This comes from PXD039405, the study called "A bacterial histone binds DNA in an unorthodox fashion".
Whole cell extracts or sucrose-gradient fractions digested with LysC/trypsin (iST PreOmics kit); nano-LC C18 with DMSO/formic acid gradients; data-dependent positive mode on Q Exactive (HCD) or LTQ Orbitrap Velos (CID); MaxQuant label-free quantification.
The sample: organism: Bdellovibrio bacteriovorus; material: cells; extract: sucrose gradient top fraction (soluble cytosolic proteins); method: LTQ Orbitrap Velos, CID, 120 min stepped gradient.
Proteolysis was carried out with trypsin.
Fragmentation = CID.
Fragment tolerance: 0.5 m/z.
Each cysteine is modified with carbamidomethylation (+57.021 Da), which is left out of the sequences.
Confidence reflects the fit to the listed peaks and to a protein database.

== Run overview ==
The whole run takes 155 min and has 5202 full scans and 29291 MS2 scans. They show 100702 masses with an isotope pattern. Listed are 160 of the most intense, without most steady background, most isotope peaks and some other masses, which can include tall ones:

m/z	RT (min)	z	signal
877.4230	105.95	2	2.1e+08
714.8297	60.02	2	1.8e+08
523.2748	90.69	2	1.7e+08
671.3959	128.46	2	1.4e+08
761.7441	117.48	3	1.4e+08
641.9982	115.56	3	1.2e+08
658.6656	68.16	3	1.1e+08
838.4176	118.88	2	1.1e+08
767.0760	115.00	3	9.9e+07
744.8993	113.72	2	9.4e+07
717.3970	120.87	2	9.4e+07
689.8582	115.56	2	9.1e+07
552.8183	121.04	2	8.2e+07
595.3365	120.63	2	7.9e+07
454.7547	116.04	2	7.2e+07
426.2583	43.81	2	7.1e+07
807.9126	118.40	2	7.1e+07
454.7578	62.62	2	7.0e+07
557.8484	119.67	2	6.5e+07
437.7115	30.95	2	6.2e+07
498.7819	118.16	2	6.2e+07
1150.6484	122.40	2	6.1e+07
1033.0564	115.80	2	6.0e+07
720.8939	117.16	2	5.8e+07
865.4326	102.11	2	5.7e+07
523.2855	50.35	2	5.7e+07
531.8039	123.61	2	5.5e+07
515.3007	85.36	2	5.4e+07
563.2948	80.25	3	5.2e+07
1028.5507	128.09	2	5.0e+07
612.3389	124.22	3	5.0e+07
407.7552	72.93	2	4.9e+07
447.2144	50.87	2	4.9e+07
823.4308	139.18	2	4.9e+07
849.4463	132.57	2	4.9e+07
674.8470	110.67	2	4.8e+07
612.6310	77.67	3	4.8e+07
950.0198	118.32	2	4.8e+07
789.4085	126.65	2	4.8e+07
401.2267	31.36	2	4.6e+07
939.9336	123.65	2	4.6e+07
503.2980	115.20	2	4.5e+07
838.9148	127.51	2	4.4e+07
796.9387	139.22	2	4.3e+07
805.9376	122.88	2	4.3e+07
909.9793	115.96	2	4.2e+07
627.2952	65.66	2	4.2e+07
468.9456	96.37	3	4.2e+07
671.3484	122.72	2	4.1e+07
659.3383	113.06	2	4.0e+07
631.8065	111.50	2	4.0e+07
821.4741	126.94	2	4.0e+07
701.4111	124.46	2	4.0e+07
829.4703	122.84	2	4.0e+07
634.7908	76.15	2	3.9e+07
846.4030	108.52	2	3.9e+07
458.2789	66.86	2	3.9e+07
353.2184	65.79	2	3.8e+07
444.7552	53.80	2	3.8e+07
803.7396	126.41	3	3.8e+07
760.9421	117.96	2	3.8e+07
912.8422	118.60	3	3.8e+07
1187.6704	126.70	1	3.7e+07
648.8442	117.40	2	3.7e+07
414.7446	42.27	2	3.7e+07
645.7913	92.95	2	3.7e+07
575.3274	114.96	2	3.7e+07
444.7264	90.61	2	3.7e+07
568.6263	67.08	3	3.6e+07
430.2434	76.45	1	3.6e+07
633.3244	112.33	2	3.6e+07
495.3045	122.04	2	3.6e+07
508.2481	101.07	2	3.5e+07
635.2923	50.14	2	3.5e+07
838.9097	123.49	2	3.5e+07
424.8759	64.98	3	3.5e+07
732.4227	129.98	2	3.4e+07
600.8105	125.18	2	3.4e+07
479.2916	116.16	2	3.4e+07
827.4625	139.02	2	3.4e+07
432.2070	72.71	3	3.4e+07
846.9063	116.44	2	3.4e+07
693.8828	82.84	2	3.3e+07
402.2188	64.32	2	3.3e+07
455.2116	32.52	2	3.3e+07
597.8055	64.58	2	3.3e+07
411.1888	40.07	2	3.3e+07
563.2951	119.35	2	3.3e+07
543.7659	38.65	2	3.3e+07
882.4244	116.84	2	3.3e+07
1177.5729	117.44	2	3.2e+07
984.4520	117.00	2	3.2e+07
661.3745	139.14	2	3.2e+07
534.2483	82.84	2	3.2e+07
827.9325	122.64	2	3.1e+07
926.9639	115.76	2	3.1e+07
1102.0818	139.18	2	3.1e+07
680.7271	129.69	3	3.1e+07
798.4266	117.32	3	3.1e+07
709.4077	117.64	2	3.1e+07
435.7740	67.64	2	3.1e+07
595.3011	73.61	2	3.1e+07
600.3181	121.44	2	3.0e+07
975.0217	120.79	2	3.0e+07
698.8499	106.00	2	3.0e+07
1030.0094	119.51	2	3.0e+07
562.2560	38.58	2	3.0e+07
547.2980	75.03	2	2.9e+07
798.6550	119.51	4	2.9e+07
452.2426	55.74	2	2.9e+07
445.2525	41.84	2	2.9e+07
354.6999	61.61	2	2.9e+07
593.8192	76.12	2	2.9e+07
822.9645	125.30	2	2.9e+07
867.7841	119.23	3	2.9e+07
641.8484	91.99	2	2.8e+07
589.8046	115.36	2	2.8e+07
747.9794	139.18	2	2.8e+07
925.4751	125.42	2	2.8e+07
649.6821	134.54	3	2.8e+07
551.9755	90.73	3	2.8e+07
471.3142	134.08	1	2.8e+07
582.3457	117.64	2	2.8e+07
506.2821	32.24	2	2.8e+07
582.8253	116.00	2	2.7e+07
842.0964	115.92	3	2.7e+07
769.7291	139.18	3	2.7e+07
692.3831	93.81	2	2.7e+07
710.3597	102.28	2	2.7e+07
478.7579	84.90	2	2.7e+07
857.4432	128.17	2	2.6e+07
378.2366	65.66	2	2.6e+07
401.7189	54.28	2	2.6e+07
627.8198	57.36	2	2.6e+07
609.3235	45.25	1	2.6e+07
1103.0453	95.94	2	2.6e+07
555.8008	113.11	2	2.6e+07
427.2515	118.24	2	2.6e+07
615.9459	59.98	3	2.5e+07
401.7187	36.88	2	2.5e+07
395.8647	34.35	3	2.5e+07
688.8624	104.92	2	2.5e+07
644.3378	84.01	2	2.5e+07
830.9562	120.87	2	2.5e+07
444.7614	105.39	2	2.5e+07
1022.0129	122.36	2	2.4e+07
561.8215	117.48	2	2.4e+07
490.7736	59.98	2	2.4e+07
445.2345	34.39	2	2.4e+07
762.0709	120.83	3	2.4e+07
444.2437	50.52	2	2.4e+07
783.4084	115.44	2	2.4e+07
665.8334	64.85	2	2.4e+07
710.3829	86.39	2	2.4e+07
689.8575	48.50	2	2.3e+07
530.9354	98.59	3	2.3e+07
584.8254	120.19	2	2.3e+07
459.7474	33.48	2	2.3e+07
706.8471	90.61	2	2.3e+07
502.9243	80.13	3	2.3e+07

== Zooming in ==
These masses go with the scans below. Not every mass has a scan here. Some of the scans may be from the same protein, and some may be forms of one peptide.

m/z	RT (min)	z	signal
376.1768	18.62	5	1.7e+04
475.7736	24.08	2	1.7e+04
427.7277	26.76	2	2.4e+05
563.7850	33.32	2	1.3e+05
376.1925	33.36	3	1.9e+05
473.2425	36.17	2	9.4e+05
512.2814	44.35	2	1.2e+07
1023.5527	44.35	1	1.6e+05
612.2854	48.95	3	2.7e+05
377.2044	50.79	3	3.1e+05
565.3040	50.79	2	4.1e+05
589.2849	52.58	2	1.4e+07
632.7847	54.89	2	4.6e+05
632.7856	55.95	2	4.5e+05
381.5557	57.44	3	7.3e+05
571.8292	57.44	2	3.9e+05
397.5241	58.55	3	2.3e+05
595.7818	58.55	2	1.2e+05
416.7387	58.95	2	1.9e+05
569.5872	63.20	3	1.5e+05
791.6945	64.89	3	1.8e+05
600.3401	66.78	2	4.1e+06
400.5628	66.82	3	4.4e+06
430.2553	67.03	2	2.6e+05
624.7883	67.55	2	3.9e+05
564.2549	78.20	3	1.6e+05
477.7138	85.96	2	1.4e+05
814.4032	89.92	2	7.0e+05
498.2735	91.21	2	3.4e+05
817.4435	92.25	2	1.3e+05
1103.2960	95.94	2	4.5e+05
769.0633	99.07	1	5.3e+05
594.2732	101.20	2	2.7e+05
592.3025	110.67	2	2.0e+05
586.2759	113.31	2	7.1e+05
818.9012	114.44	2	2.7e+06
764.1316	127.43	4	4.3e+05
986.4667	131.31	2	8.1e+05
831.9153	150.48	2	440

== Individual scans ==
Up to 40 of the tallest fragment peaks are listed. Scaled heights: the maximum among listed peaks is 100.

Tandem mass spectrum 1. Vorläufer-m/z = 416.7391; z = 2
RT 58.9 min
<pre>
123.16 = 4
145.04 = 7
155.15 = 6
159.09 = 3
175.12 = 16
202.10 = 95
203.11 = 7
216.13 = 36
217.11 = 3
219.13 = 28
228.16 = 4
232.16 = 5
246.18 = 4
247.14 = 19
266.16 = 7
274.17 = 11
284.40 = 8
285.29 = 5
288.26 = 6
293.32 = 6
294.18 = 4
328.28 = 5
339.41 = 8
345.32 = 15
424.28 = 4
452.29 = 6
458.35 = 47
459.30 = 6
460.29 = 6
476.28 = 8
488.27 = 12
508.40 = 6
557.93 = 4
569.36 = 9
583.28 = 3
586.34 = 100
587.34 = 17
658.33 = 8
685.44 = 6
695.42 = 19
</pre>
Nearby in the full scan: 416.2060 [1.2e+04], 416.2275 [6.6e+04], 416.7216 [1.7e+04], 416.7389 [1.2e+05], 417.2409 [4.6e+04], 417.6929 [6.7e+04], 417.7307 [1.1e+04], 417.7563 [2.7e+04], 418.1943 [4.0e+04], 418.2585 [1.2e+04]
Annotation: y1 at 175.12, a2 at 219.13, b2 at 247.14, y2 at 288.26, y3-NH3 at 328.28, y3 at 345.32, y4 at 458.35, y4 M+1 at 459.30, a4 at 460.29, b4 at 488.27, y5-NH3 at 569.36, y5 at 586.34, y5 M+1 at 587.34, b6 at 658.33, y6 at 685.44
Call: M[+15.9949]VQIGIR
Assignment confidence: 0.99
Competing matches: none found

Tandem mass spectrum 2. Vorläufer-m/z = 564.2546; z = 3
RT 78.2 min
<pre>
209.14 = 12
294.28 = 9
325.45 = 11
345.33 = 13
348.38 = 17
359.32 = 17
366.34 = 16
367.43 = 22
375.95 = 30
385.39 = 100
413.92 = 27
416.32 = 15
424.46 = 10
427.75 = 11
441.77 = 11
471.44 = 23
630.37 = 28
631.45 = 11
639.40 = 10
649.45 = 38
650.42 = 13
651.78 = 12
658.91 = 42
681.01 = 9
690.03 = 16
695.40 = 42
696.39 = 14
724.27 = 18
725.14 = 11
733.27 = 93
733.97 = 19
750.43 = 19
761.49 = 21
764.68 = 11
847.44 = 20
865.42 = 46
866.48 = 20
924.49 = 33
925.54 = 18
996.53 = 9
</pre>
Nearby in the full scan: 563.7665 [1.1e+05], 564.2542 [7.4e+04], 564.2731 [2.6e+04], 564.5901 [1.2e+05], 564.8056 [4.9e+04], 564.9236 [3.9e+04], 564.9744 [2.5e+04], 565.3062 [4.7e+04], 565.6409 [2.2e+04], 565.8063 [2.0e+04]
Annotation: b2 at 209.14, y2 at 294.28, y5++ at 325.45, b6++ at 348.38, y6++ at 375.95, b7++ at 413.92, y7-H2O++ at 424.46, b8++ at 471.44, y5 at 649.45, y5 M+1 at 650.42, b6 at 695.40, b6 M+1 at 696.39, y6 at 750.43, y7 at 865.42, y7 M+1 at 866.48, y8 at 996.53
Call: AHPFNQMDTPEEFK
Assignment confidence: 0.90
Competing matches: none found

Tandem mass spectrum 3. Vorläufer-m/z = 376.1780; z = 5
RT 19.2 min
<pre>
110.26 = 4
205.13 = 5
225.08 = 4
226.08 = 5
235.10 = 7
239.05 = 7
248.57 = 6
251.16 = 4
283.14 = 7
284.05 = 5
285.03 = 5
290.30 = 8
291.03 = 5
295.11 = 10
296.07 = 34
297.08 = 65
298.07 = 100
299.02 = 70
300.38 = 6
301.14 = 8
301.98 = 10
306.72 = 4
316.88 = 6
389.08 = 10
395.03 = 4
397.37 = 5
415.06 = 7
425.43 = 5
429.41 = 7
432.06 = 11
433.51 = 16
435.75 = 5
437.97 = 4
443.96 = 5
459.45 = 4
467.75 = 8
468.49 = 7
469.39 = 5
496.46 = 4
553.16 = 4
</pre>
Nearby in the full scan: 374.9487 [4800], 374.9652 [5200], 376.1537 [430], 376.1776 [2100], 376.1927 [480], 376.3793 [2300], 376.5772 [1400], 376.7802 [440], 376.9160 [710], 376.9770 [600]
Annotation: no ion series assigned
Call: unknown

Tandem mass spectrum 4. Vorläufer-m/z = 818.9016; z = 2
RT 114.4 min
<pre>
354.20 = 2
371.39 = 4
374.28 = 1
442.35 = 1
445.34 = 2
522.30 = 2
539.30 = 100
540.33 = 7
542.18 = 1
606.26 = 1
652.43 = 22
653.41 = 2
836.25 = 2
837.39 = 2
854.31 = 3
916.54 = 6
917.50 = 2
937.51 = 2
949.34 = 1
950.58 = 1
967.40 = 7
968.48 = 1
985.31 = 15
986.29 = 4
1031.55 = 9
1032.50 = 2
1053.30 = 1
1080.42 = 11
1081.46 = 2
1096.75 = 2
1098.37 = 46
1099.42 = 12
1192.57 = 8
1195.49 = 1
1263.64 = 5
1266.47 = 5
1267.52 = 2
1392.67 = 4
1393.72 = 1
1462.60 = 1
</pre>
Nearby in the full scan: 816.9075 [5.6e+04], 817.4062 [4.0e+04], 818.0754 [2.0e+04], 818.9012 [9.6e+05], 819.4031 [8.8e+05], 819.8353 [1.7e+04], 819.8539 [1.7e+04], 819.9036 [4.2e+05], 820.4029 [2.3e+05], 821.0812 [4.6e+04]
Annotation: no ion series assigned
Call: no peptide assigned

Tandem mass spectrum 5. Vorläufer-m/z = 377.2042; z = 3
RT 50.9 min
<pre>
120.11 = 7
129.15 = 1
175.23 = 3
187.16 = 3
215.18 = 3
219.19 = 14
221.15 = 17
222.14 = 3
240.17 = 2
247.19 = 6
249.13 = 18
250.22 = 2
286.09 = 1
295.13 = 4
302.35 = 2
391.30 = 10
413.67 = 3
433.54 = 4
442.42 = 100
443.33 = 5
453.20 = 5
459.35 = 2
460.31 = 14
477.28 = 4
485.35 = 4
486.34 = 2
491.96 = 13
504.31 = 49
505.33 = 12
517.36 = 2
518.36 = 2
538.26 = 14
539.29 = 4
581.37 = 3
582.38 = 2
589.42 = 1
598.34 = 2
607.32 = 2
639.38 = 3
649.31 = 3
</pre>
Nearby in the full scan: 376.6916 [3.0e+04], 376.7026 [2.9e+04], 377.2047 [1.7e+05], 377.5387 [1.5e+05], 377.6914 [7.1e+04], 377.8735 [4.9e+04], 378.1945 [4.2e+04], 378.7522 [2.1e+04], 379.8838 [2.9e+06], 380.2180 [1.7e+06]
Annotation: a2 at 219.19, b2 at 247.19, y8++ at 442.42, y4 at 485.35, y4 M+1 at 486.34, y9++ at 491.96, y5 at 598.34
Call: FVGEVLSHNK
Assignment confidence: 0.99
Competing matches: none found

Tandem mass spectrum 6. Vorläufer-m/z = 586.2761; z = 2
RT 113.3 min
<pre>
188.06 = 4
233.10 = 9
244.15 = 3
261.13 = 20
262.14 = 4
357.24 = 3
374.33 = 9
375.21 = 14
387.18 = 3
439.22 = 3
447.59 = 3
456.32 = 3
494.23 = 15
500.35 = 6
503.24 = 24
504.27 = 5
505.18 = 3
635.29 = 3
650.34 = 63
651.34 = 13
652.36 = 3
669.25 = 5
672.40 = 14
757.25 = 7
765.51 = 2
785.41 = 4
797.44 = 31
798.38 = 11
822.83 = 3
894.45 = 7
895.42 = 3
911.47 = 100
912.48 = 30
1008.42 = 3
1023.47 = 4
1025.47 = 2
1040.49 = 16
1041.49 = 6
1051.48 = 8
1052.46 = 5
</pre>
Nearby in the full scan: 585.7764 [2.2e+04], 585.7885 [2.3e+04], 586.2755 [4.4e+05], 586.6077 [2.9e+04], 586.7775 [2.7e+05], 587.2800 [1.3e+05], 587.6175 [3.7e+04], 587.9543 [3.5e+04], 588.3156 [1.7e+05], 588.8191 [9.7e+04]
Annotation: a2 at 233.10, b2 at 261.13, y3 at 374.33, b3 at 375.21, y7++ at 456.32, a4 at 494.23, y4 at 503.24, y5 at 650.34, y5 M+1 at 651.34, b5 at 669.25, y6 at 797.44, y7 at 911.47, y7 M+1 at 912.48, b8-NH3 at 1008.42, y8-NH3 at 1023.47, b8 at 1025.47, y8 at 1040.49, y8 M+1 at 1041.49
Call: MENFFENLK
Assignment confidence: 0.99
Competing matches: none found

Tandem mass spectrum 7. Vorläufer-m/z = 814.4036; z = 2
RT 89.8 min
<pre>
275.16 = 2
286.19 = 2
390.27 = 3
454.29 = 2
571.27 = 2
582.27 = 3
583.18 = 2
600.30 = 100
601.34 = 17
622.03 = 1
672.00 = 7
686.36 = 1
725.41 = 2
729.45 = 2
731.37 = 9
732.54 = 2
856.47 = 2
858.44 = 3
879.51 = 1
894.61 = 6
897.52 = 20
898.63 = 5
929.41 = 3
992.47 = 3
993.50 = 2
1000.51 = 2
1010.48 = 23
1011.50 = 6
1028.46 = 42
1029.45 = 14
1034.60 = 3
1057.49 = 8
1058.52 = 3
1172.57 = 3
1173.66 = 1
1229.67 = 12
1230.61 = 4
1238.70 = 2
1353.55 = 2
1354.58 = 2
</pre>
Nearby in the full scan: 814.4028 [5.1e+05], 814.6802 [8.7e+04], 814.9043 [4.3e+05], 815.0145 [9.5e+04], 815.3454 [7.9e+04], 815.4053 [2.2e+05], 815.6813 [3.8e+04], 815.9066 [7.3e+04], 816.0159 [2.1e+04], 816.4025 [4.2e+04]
Annotation: y2 at 275.16, b3 at 286.19, y3 at 390.27, b6 at 571.27, y5-H2O at 582.27, y5 at 600.30, y5 M+1 at 601.34, y12++ at 672.00, b7 at 731.37, b7 M+1 at 732.54, y8-H2O at 879.51, y8 at 897.52, y8 M+1 at 898.63, b9 at 929.41, a10 at 1000.51, b10-H2O at 1010.48, b10 at 1028.46, b10 M+1 at 1029.45, y9 at 1057.49, y9 M+1 at 1058.52, y10 at 1172.57, y10 M+1 at 1173.66, y11 at 1229.67, y11 M+1 at 1230.61, b12 at 1238.70, b13 at 1353.55, b13 M+1 at 1354.58
Call: VADIGDCPTVPIDQK
Assignment confidence: 0.99
Competing matches: none found

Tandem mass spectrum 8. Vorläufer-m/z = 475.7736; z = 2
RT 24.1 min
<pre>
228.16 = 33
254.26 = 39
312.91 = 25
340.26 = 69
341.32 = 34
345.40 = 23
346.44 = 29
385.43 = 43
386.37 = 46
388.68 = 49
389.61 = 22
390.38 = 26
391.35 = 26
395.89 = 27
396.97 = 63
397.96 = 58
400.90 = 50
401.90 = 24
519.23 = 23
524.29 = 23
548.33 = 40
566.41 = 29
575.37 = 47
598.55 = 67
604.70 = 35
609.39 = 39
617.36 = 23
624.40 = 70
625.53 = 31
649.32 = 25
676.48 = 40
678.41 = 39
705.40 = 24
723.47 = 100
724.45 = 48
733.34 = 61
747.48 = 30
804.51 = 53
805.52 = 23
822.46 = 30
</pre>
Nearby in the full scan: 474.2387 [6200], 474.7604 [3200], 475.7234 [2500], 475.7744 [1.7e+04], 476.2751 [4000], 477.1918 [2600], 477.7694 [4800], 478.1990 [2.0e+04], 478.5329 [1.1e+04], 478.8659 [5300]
Annotation: no ion series assigned
Call: unassigned

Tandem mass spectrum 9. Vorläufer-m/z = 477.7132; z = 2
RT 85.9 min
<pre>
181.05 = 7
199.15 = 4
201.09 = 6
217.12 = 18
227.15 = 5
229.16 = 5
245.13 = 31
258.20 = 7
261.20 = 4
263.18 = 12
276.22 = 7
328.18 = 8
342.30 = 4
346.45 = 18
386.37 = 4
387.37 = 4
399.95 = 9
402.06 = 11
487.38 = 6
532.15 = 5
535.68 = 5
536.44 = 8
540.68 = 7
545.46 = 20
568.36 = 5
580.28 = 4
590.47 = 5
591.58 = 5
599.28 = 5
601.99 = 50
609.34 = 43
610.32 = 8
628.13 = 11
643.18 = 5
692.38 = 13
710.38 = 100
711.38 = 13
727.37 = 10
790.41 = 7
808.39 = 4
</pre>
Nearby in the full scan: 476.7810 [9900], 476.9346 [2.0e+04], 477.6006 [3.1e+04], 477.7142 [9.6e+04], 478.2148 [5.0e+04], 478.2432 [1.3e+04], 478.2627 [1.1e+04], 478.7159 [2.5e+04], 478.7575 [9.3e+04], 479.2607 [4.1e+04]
Annotation: a2 at 217.12, b2-H2O at 227.15, b2 at 245.13, y2-H2O at 258.20, y2 at 276.22, b3-H2O at 328.18, y4 at 609.34, y4 M+1 at 610.32, y5-H2O at 692.38, y5 at 710.38, y5 M+1 at 711.38, b6-H2O at 790.41, b6 at 808.39
Call: DETFWEK
Assignment confidence: 0.95
Competing matches: none found

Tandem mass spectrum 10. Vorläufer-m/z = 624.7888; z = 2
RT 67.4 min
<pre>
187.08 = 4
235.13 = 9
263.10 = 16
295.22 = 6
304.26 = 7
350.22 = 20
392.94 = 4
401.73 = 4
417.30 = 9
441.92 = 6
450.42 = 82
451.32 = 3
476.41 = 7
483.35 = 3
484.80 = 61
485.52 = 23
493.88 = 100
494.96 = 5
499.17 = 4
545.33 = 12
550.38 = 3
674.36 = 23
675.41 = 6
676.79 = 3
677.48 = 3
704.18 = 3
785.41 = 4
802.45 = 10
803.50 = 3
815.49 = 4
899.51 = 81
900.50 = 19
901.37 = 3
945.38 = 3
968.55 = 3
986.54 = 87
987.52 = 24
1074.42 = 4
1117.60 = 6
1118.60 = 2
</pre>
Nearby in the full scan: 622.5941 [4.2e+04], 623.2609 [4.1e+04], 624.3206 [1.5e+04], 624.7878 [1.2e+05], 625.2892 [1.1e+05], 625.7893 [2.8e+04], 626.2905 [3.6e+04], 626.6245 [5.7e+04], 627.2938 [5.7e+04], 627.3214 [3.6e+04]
Annotation: a2 at 235.13, b2 at 263.10, y2 at 304.26, b3 at 350.22, y6++ at 401.73, y3 at 417.30, y7++ at 450.42, y8-H2O++ at 484.80, y8++ at 493.88, y4 at 545.33, y9-H2O++ at 550.38, y5 at 674.36, y5 M+1 at 675.41, b6 at 704.18, y6-NH3 at 785.41, y6 at 802.45, y6 M+1 at 803.50, b7-NH3 at 815.49, y7 at 899.51, y7 M+1 at 900.50, b8 at 945.38, y8-H2O at 968.55, y8 at 986.54, y8 M+1 at 987.52, b9 at 1074.42, y9 at 1117.60, y9 M+1 at 1118.60
Call: MMSPQEQLER
Assignment confidence: 0.99
Competing matches: none found

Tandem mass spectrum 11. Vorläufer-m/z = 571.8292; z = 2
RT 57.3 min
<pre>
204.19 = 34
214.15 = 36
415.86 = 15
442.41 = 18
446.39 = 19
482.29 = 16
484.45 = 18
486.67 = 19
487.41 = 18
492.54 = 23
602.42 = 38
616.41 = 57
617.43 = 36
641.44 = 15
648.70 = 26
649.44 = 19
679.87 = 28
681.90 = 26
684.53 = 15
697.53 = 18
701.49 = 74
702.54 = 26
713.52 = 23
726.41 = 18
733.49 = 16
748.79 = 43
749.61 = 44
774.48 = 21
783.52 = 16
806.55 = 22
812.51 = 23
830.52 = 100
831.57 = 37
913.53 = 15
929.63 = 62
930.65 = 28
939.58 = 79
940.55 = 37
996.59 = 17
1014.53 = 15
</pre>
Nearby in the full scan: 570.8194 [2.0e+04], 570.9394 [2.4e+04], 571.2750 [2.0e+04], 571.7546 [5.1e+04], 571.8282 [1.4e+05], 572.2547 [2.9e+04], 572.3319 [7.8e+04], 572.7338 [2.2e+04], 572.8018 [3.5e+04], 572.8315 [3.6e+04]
Annotation: y2 at 204.19, b2 at 214.15, y7++ at 415.86, b4 at 442.41, y4 at 446.39, y5 at 602.42, y6-NH3 at 684.53, b6 at 697.53, y6 at 701.49, y6 M+1 at 702.54, y7-H2O at 812.51, y7 at 830.52, y7 M+1 at 831.57, y8 at 929.63, y8 M+1 at 930.65, b8 at 939.58, b8 M+1 at 940.55, b9 at 996.59
Call: VNVEVRLEGK
Assignment confidence: 0.99
Competing matches: none found

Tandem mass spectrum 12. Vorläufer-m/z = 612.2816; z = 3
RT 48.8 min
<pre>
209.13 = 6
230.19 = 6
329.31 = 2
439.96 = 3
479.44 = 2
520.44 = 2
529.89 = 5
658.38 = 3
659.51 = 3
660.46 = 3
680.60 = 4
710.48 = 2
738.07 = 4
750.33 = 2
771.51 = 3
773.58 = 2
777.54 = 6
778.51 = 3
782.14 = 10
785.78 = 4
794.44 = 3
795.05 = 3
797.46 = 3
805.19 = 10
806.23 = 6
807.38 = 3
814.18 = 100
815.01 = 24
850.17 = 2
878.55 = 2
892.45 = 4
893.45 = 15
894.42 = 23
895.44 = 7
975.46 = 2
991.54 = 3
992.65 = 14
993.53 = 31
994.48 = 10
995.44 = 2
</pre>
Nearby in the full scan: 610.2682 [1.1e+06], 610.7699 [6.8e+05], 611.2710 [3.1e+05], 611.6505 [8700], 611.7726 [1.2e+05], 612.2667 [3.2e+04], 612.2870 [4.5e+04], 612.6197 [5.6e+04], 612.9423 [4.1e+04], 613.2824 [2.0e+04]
Annotation: b2 at 209.13, y7++ at 439.96, b8++ at 479.44, b9++ at 529.89, y5 at 680.60, y6 at 777.54, y6 M+1 at 778.51, y13-H2O++ at 805.19, y13++ at 814.18, y7 at 878.55, y8 at 993.53, y8 M+1 at 994.48
Call: AHPFNQM[+15.9949]DTPEEFKK
Assignment confidence: 0.90
Competing matches: none found

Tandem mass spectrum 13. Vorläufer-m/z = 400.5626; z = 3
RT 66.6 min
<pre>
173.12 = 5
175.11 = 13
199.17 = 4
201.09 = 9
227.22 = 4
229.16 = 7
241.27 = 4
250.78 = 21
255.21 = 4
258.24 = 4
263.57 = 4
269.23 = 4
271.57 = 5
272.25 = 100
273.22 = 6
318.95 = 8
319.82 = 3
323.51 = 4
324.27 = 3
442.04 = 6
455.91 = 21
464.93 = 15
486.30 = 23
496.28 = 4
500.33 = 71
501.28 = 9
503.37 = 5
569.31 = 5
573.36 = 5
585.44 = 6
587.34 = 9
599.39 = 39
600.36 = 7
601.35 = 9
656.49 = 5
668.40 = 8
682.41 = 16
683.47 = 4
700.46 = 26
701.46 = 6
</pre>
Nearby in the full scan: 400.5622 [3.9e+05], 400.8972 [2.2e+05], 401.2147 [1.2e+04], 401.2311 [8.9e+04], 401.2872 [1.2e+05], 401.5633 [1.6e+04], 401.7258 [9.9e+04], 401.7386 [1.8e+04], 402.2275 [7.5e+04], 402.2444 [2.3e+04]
Annotation: y1 at 175.11, y3++ at 201.09, y4++ at 250.78, y2-NH3 at 255.21, b2 at 258.24, y2 at 272.25, b8-H2O++ at 455.91, b8++ at 464.93, b4 at 486.30, y4 at 500.33, y4 M+1 at 501.28, b5 at 599.39, b5 M+1 at 600.36, y5 at 601.35, b6-H2O at 682.41, b6-H2O M+1 at 683.47, b6 at 700.46, b6 M+1 at 701.46
Call: TRIDLTVEPR
Assignment confidence: 0.99
Competing matches: none found

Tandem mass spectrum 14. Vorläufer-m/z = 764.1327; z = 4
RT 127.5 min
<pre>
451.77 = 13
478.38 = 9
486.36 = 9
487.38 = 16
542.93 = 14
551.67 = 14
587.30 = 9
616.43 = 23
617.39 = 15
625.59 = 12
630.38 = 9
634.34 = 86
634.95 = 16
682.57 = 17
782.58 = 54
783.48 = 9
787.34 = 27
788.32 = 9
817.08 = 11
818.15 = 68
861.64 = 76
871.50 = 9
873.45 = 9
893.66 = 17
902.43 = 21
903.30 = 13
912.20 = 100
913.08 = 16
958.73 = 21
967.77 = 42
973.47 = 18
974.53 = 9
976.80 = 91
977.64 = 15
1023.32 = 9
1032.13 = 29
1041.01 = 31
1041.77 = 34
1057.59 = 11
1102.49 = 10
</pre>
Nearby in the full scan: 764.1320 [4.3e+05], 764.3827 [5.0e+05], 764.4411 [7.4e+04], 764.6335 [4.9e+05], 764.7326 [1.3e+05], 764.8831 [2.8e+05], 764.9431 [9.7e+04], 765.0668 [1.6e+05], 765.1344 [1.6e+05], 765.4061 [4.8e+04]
Annotation: no ion series assigned
Call: unknown

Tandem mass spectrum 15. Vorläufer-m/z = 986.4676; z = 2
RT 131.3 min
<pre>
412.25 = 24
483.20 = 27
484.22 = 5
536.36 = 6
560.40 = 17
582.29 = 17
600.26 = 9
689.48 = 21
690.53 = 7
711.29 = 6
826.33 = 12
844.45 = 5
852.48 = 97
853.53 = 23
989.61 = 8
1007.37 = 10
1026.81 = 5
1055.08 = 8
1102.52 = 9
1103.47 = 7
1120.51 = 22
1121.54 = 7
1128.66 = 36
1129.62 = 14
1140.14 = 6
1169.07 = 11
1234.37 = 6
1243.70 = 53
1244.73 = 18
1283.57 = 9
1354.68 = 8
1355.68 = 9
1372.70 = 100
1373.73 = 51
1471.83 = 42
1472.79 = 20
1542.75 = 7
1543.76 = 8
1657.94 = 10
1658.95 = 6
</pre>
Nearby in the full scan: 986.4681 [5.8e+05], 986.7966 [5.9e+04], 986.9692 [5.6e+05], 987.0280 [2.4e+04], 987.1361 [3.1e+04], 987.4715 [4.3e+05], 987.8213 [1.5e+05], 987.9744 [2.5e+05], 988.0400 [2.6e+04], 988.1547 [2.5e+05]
Annotation: no ion series assigned
Call: none found

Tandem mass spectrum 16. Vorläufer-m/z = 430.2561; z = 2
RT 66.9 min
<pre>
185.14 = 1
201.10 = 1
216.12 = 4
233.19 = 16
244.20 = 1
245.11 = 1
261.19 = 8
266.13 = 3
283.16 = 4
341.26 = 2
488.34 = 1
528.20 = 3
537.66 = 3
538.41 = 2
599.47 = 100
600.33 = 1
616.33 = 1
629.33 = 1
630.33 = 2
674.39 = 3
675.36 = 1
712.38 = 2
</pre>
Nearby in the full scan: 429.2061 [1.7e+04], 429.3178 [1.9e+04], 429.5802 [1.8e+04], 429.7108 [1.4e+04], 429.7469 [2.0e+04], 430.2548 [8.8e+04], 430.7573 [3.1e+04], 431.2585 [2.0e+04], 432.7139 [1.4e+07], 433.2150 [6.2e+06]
Annotation: a2 at 233.19, y2 at 244.20, b2 at 261.19, y5 at 528.20, y6 at 599.47, y6 M+1 at 600.33, b6 at 616.33, y7 at 712.38
Call: FIAGNIPK
Assignment confidence: 0.98
Competing matches: none found

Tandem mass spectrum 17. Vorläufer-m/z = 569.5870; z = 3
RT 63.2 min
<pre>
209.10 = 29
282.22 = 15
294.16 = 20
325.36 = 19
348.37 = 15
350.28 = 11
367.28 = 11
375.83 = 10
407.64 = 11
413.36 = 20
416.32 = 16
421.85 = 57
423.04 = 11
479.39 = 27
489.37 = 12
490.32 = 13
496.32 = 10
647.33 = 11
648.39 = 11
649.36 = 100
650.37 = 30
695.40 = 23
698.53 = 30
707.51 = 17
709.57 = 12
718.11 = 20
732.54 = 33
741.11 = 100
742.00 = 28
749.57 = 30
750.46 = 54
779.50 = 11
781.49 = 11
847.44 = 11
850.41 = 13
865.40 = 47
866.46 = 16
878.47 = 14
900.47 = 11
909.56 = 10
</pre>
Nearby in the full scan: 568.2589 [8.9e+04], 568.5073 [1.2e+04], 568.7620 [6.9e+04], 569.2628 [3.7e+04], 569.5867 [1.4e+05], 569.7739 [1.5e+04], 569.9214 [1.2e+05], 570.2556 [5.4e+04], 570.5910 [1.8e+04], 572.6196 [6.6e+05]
Against scan 2, this peptide measures about 16.00 Da heavier. Shared peaks include scan 2's b6, b6++, y2, y5, y5++, y6, y6++ and y7. Moved by the same mass, divided by the ion's charge: scan 2's b7++ to 421.85, b8++ to 479.39.
Annotation: b2 at 209.10, y2 at 294.16, y5++ at 325.36, b6++ at 348.37, y6++ at 375.83, b7++ at 421.85, b8++ at 479.39, y5 at 649.36, y5 M+1 at 650.37, b6 at 695.40, b12-H2O++ at 698.53, b12++ at 707.51, y6 at 750.46, y7-H2O at 847.44, y7 at 865.40, y7 M+1 at 866.46
Call: AHPFNQM[+15.9949]DTPEEFK
Assignment confidence: 0.99
Competing matches: none found

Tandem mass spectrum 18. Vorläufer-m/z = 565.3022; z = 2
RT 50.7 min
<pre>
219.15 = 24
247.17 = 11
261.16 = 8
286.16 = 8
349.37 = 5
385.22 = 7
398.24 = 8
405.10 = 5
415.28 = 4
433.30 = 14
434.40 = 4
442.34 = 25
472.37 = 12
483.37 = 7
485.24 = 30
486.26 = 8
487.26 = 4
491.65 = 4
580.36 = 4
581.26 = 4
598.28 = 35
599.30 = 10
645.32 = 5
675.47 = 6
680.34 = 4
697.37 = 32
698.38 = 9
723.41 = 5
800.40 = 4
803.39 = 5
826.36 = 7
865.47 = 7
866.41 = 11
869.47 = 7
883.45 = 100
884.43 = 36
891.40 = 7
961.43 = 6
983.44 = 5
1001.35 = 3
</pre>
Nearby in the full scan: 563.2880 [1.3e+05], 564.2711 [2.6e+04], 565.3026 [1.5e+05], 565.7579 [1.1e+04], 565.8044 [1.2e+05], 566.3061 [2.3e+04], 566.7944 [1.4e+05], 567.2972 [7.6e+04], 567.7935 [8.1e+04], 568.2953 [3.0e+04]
Same neutral mass as scan 5, in a different charge state and at about the same time. Recurring here: scan 5's b2, y4, y5 and y8++.
Annotation: a2 at 219.15, b2 at 247.17, y2 at 261.16, b3-H2O at 286.16, y6++ at 349.37, y3 at 398.24, b4-H2O at 415.28, b4 at 433.30, b4 M+1 at 434.40, y8++ at 442.34, y4 at 485.24, y4 M+1 at 486.26, y5-H2O at 580.36, y5 at 598.28, y5 M+1 at 599.30, b6 at 645.32, y6-NH3 at 680.34, y6 at 697.37, y6 M+1 at 698.38, y7 at 826.36, y8-H2O at 865.47, y8-NH3 at 866.41, b8 at 869.47, y8 at 883.45, y8 M+1 at 884.43, b9 at 983.44
Call: FVGEVLSHNK
Assignment confidence: 0.99
Competing matches: none found

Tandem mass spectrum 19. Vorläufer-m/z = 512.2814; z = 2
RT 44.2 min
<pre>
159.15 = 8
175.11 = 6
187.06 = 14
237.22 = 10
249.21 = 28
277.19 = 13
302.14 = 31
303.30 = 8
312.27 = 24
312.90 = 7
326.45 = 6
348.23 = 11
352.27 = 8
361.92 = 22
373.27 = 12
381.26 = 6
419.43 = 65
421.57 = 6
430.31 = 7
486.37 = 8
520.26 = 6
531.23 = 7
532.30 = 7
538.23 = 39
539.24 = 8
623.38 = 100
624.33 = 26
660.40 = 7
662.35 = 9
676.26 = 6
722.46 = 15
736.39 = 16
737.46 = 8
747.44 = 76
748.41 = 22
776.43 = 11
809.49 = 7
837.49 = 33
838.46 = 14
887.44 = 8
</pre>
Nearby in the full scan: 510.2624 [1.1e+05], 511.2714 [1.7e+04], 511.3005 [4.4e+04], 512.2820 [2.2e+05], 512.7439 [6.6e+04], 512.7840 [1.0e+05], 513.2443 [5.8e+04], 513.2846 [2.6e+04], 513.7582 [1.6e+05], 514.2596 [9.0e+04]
Annotation: a2 at 159.15, y1 at 175.11, b2 at 187.06, b3 at 302.14, y5++ at 312.27, y6++ at 361.92, y7++ at 419.43, y4 at 486.37, b5-H2O at 520.26, b5 at 538.23, b5 M+1 at 539.24, y5 at 623.38, y5 M+1 at 624.33, y6 at 722.46, b7 at 748.41, y7 at 837.49, y7 M+1 at 838.46
Call: SVDVHPLTR
Assignment confidence: 0.99
Competing matches: none found

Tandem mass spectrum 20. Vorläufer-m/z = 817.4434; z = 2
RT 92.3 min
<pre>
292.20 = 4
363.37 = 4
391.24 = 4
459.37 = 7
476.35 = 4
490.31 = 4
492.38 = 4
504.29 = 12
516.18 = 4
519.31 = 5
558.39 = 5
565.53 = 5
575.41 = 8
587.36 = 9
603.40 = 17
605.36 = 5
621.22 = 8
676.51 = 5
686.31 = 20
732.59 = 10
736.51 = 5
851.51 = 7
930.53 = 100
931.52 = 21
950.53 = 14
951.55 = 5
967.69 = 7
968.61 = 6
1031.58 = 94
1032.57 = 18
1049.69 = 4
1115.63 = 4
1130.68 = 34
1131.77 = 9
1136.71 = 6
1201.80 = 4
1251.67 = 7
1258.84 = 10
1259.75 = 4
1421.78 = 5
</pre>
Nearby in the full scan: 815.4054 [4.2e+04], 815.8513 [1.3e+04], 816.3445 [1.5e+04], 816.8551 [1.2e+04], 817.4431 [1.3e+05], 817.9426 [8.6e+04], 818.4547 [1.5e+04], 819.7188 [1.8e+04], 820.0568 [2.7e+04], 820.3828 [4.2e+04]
Annotation: a5 at 476.35, b5 at 504.29, y5 at 519.31, a6 at 575.41, b6 at 603.40, a7 at 676.51, b7-H2O at 686.31, y7 at 732.59, y9 at 930.53, y9 M+1 at 931.52, y10 at 1031.58, y10 M+1 at 1032.57, b11 at 1115.63, y11 at 1130.68, y11 M+1 at 1131.77, y12 at 1201.80, y13 at 1258.84, y13 M+1 at 1259.75, y14 at 1421.78
Call: VIYGAVTPTNVSVGEK
Assignment confidence: 0.99
Competing matches: none found

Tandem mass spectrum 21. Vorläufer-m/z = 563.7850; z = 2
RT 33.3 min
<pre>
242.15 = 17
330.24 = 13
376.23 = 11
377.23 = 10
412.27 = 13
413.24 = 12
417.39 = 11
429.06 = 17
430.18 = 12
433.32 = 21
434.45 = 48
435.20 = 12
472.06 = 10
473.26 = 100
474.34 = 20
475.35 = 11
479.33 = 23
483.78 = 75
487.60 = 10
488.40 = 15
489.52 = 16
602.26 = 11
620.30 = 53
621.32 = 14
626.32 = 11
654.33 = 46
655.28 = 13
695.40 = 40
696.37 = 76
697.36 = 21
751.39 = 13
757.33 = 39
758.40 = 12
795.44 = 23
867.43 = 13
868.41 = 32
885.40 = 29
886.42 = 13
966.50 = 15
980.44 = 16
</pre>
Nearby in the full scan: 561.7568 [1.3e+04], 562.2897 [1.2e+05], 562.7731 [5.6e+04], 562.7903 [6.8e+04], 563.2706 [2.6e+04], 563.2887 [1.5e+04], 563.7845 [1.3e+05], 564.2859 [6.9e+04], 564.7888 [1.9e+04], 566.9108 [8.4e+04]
Annotation: b2 at 242.15, y3 at 376.23, b7++ at 433.32, y4 at 473.26, y4 M+1 at 474.34, y5-H2O at 602.26, y5 at 620.30, y5 M+1 at 621.32, a5 at 626.32, b5 at 654.33, b5 M+1 at 655.28, b6 at 751.39, y6 at 757.33, y6 M+1 at 758.40, y7-H2O at 867.43, y7-NH3 at 868.41, y7 at 885.40, y7 M+1 at 886.42, b8 at 980.44
Call: IQQHFPNDK
Assignment confidence: 0.99
Competing matches: none found

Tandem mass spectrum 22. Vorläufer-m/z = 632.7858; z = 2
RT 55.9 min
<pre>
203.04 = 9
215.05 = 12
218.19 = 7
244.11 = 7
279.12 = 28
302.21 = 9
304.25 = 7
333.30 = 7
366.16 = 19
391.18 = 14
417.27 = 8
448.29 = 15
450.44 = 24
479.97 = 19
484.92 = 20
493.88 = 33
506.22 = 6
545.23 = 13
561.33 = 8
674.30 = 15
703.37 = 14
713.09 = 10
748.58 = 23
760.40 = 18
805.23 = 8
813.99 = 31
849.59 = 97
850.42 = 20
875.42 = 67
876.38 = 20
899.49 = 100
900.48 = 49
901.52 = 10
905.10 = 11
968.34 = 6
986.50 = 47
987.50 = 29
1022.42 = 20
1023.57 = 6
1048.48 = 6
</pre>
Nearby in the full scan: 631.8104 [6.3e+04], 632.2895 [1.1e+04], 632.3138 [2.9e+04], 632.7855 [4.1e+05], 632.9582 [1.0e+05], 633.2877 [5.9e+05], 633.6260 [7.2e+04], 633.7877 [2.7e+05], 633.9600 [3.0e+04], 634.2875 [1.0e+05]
Relative to scan 10, this peptide measures about 15.99 Da heavier. Recurring here: scan 10's y2, y3, y4, y5, y7, y7++, y8 and y8++. Moved by the same mass: scan 10's b2 to 279.12, b3 to 366.16.
Annotation: b2 at 279.12, y2 at 304.25, b3 at 366.16, y3 at 417.27, y7++ at 450.44, y8-H2O++ at 484.92, y8++ at 493.88, y4 at 545.23, y5 at 674.30, y7 at 899.49, y7 M+1 at 900.48, y8 at 986.50, y8 M+1 at 987.50
Call: M[+15.9949]MSPQEQLER
Assignment confidence: 0.60
Competing matches: MM[+15.9949]SPQEQLER 0.40

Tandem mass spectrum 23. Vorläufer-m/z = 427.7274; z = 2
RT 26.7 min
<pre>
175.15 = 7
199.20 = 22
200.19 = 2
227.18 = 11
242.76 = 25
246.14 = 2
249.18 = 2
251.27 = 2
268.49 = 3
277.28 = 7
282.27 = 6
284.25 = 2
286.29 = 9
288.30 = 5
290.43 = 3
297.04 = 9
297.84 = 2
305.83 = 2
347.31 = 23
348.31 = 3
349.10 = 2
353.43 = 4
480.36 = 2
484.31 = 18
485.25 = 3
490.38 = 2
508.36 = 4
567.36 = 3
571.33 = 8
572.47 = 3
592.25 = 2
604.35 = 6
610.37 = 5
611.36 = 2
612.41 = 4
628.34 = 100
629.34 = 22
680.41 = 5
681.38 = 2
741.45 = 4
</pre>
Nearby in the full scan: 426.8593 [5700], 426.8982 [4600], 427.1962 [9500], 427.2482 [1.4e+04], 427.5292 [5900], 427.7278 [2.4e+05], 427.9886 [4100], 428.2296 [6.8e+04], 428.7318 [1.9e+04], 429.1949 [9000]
Annotation: y1 at 175.15, a2 at 199.20, b2 at 227.18, y4++ at 242.76, b3 at 284.25, y5++ at 286.29, y3 at 347.31, a5 at 480.36, y4 at 484.31, y4 M+1 at 485.25, b5-H2O at 490.38, b5 at 508.36, y5 at 571.33, y5 M+1 at 572.47, y6-H2O at 610.37, y6 at 628.34, y6 M+1 at 629.34, b7 at 680.41, b7 M+1 at 681.38, y7 at 741.45
Call: LLGSHGDR
Assignment confidence: 0.99
Competing matches: none found

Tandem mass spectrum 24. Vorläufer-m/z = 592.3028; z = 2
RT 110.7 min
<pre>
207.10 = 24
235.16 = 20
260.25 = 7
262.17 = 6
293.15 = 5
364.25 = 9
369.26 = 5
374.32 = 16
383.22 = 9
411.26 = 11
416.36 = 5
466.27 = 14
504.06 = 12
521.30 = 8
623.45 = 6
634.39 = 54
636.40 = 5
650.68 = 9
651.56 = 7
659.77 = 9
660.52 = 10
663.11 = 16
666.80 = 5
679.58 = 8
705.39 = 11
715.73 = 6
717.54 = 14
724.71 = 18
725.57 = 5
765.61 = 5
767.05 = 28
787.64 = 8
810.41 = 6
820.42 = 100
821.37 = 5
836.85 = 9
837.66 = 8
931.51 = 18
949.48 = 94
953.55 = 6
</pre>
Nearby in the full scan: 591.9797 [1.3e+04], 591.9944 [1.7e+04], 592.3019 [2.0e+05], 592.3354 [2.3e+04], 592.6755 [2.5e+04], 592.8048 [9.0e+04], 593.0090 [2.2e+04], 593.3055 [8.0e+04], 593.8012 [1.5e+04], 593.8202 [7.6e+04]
Annotation: a2 at 207.10, b2 at 235.16, y2 at 260.25, b3 at 364.25, y3 at 374.32, y8-H2O++ at 466.27, y4 at 521.30, y5 at 634.39, y6 at 705.39, b7 at 810.41, y7 at 820.42, y7 M+1 at 821.37, y8-H2O at 931.51, y8 at 949.48
Call: AYEN[+0.9840]ALFNLK
Assignment confidence: 0.99
Competing matches: none found

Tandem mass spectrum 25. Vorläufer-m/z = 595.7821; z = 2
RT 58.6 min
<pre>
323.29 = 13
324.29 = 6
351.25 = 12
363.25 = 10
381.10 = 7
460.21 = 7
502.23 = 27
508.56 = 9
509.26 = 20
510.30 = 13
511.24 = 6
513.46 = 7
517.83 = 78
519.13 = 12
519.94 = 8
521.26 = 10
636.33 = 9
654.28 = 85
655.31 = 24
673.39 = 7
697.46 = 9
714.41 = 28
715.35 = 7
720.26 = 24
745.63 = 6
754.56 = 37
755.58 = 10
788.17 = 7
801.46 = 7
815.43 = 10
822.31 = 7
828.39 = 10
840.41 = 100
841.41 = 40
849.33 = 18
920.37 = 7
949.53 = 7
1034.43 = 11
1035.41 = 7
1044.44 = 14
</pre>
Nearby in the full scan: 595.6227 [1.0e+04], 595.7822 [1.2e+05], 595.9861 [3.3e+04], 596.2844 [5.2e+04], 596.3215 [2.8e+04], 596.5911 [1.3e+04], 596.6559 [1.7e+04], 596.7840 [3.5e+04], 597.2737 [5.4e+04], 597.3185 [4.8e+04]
Annotation: a4 at 323.29, b4 at 351.25, y3 at 363.25, y4 at 510.30, y4 M+1 at 511.24, y9++ at 517.83, y6-H2O at 636.33, y6 at 654.28, y6 M+1 at 655.31, y7-H2O at 822.31, b8 at 828.39, y7 at 840.41, y7 M+1 at 841.41, y9 at 1034.43, y9 M+1 at 1035.41, b10 at 1044.44
Call: GVGHWGSFSEK
Assignment confidence: 0.99
Competing matches: none found

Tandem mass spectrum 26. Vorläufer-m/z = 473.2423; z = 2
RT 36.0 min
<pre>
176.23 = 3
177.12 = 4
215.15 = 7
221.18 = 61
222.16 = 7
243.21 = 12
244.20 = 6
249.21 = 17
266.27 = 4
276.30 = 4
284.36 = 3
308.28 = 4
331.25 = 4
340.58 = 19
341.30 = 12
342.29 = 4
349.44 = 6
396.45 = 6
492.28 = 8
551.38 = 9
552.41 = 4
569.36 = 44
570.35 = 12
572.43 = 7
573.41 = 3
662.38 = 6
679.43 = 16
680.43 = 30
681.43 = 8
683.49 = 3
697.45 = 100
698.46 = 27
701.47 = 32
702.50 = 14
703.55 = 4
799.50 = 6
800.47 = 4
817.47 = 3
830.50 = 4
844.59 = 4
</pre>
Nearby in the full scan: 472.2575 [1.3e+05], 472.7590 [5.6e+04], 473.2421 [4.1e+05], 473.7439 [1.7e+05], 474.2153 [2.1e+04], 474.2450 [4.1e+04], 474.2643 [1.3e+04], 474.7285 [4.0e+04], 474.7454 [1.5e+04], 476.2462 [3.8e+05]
Annotation: a2 at 221.18, b2 at 249.21, y2-H2O at 266.27, y2 at 284.36, y3 at 341.30, b4 at 492.28, y5-H2O at 551.38, y5 at 569.36, y5 M+1 at 570.35, b6 at 662.38, y6-H2O at 679.43, y6-NH3 at 680.43, y6-NH3 M+1 at 681.43, y6 at 697.45, y6 M+1 at 698.46, b7 at 799.50, b7 M+1 at 800.47, y7 at 844.59
Call: TFQDLGHK
Assignment confidence: 0.99
Competing matches: none found

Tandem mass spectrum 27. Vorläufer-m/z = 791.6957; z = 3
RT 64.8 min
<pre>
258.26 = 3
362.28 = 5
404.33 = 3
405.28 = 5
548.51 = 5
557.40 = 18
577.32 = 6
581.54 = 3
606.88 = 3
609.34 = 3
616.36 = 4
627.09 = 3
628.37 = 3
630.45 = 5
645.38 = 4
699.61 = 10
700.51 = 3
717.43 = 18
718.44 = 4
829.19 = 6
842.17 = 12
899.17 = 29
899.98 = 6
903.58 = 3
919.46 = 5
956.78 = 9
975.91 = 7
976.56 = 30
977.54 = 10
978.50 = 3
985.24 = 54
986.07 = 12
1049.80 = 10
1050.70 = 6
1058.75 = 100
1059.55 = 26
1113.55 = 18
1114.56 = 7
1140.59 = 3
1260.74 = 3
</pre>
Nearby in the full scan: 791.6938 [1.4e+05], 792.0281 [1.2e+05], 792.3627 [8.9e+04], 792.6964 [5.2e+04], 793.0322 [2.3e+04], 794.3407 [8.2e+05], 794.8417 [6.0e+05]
Annotation: no ion series assigned
Call: unassigned

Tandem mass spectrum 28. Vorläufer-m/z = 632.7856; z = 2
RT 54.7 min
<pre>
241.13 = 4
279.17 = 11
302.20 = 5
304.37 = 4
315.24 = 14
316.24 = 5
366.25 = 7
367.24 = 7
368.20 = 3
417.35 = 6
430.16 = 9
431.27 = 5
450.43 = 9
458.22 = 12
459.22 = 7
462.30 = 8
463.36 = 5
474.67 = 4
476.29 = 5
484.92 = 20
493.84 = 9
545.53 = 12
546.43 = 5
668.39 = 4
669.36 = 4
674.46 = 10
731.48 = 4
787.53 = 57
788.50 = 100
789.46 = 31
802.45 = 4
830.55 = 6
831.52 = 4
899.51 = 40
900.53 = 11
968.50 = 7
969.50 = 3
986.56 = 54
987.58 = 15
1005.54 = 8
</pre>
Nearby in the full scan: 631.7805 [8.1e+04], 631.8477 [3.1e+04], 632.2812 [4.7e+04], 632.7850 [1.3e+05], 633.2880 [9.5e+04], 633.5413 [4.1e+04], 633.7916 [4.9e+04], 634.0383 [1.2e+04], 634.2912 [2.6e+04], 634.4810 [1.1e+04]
Compared with scan 10, the neutral mass is about 15.99 Da heavier. Recurring here: scan 10's y3, y4, y5, y6, y7, y7++, y8 and y8++. Moved by the same mass: that scan's b2 to 279.17, b3 to 366.25.
Annotation: b2 at 279.17, y2 at 304.37, b3 at 366.25, y3 at 417.35, y7++ at 450.43, y8-H2O++ at 484.92, y8++ at 493.84, y4 at 545.53, y4 M+1 at 546.43, y5 at 674.46, y6 at 802.45, b7-H2O at 830.55, y7 at 899.51, y7 M+1 at 900.53, y8-H2O at 968.50, y8 at 986.56, y8 M+1 at 987.58
Call: M[+15.9949]MSPQEQLER
Assignment confidence: 0.65
Competing matches: MM[+15.9949]SPQEQLER 0.35

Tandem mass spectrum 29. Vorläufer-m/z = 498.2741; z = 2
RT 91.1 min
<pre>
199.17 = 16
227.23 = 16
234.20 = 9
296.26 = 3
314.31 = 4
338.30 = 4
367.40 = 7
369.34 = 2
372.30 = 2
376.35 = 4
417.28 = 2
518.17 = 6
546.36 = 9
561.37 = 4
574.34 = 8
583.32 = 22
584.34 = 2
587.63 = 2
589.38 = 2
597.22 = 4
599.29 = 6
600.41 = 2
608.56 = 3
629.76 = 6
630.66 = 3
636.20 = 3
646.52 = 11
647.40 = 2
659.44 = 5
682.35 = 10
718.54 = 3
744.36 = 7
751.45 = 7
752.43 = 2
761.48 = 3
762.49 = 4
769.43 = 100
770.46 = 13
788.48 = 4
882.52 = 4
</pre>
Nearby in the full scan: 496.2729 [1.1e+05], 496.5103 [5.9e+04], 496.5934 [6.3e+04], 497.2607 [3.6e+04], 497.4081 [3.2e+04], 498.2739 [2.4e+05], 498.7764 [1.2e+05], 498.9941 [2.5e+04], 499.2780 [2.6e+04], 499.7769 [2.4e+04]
Annotation: a2 at 199.17, b2 at 227.23, y2 at 234.20, b3-H2O at 296.26, b3 at 314.31, y5 at 583.32, y5 M+1 at 584.34, b6 at 647.40, y6 at 682.35, b7-H2O at 744.36, y7-H2O at 751.45, b7 at 762.49, y7 at 769.43, y7 M+1 at 770.46, y8 at 882.52
Call: LLSVSFDSK
Assignment confidence: 0.99
Competing matches: none found

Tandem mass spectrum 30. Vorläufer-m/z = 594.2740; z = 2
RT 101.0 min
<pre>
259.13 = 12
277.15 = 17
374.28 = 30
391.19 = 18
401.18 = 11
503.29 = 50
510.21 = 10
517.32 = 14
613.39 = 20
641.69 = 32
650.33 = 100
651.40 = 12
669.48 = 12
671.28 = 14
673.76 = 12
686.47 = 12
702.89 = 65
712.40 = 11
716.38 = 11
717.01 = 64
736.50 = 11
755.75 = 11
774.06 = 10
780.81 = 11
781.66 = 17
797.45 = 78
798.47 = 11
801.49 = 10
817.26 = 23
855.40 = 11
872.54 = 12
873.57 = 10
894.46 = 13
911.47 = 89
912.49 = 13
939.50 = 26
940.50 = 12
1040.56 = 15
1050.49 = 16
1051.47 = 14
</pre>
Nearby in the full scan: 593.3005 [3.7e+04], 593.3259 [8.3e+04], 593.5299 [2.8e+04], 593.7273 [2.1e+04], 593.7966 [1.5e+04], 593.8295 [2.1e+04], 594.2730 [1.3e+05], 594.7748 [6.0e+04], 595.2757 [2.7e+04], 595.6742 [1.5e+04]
Against scan 6, the neutral mass is about 16.00 Da heavier. Shared peaks include that scan's y3, y4, y5, y6, y7 and y8. Moved by the same mass: that scan's b2 to 277.15, b3 to 391.19.
Annotation: b2-H2O at 259.13, b2 at 277.15, y3 at 374.28, b3 at 391.19, y4 at 503.29, a4 at 510.21, y5 at 650.33, y5 M+1 at 651.40, y6 at 797.45, y6 M+1 at 798.47, y7-NH3 at 894.46, y7 at 911.47, y7 M+1 at 912.49, y8 at 1040.56
Call: M[+15.9949]ENFFENLK
Assignment confidence: 0.99
Competing matches: none found

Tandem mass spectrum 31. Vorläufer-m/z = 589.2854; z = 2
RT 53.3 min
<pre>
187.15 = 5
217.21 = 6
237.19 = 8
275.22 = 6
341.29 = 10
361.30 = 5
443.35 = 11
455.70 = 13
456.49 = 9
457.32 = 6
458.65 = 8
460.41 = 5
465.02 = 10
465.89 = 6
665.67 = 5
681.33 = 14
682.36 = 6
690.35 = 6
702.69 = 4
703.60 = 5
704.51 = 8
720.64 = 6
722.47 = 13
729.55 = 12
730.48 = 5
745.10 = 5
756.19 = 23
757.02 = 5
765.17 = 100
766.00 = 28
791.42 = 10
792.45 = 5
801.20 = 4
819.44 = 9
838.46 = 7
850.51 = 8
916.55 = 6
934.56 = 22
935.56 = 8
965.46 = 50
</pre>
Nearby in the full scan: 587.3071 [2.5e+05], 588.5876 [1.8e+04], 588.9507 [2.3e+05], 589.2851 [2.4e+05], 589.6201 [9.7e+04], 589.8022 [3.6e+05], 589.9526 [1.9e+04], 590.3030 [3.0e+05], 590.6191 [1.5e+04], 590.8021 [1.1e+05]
Annotation: no ion series assigned
Call: no peptide assigned

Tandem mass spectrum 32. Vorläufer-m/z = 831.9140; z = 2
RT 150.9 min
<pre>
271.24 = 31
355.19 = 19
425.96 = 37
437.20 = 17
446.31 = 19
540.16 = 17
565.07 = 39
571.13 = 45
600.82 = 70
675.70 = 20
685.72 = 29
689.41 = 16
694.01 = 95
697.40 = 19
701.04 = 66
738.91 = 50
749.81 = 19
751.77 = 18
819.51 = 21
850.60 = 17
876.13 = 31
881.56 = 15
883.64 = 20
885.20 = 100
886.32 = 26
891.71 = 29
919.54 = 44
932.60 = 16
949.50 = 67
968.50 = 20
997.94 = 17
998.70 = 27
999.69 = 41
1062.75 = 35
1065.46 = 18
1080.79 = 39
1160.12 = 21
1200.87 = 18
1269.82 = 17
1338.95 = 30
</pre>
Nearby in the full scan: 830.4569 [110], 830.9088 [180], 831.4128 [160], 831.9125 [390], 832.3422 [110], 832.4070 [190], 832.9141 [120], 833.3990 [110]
Annotation: no ion series assigned
Call: not identified

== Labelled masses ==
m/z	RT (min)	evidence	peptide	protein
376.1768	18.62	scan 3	unlabelled	-
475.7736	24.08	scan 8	unlabelled	-
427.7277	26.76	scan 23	LLGSHGDR	Hydrolase, alpha/beta fold family (Q6MKH5)
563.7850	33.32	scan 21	IQQHFPNDK	Hydrolase, alpha/beta fold family (Q6MKH5)
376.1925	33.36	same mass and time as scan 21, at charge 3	IQQHFPNDK	Hydrolase, alpha/beta fold family (Q6MKH5)
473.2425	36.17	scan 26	TFQDLGHK	tyrS
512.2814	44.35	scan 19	SVDVHPLTR	rplY
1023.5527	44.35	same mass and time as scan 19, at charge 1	SVDVHPLTR	rplY
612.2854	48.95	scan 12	AHPFNQM[+15.9949]DTPEEFKK	maiA
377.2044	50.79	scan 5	FVGEVLSHNK	speB
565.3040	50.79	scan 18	FVGEVLSHNK	speB
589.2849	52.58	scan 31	unlabelled	-
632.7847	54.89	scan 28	M[+15.9949]MSPQEQLER (site uncertain)	tyrS
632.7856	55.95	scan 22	M[+15.9949]MSPQEQLER (site uncertain)	tyrS
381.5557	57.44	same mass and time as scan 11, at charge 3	VNVEVRLEGK	rplY
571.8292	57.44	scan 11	VNVEVRLEGK	rplY
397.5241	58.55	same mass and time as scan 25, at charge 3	GVGHWGSFSEK	Hydrolase, alpha/beta fold family (Q6MKH5)
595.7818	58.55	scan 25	GVGHWGSFSEK	Hydrolase, alpha/beta fold family (Q6MKH5)
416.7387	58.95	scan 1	M[+15.9949]VQIGIR	speB
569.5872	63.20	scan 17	AHPFNQM[+15.9949]DTPEEFK	maiA
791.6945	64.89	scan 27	unlabelled	-
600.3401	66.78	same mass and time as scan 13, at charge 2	TRIDLTVEPR	rplY
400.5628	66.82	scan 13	TRIDLTVEPR	rplY
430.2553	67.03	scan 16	FIAGNIPK	Hydrolase, alpha/beta fold family (Q6MKH5)
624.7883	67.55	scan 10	MMSPQEQLER	tyrS
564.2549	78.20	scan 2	AHPFNQMDTPEEFK	maiA
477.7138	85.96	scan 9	DETFWEK	Hydrolase, alpha/beta fold family (Q6MKH5)
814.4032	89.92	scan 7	VADIGDCPTVPIDQK	speB
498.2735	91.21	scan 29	LLSVSFDSK	SCO1/SenC family protein (Q6MR16)
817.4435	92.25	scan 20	VIYGAVTPTNVSVGEK	rplY
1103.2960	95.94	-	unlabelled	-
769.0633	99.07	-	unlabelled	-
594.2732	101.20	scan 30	M[+15.9949]ENFFENLK	speB
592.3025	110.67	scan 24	AYEN[+0.9840]ALFNLK	rplY
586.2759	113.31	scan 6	MENFFENLK	speB
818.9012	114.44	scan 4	unlabelled	-
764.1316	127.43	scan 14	unlabelled	-
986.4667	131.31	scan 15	unlabelled	-
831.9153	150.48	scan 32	unlabelled	-

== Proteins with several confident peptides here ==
- Scans 1, 5, 6, 7, 18 and 30: 4 peptides of Agmatinase (speB, Q6MHV0). These scans cover residues 77-100, 109-118 and 185-191 of its 315 residues.
- Scans 2, 12 and 17: 2 peptides of Maleylacetoacetate isomerase / glutathione S-transferase (maiA, Q6MR10). These scans cover residues 212-226 of its 226 residues.
- Scans 9, 16, 21, 23 and 25: 5 peptides of Hydrolase, alpha/beta fold family (Bd2417, Q6MKH5). These scans cover residues 16-35, 119-126, 136-142 and 198-205 of its 246 residues.
- Scans 10, 22, 26 and 28: 2 peptides of Tyrosine--tRNA ligase (tyrS, Q6MNQ2). These scans cover residues 1-10 and 64-71 of its 405 residues.
- Scans 11, 13, 19, 20 and 24: 5 peptides of Large ribosomal subunit protein bL25 (rplY, Q6MJR4). These scans cover residues 3-12, 31-46, 55-64, 79-87 and 105-114 of its 212 residues.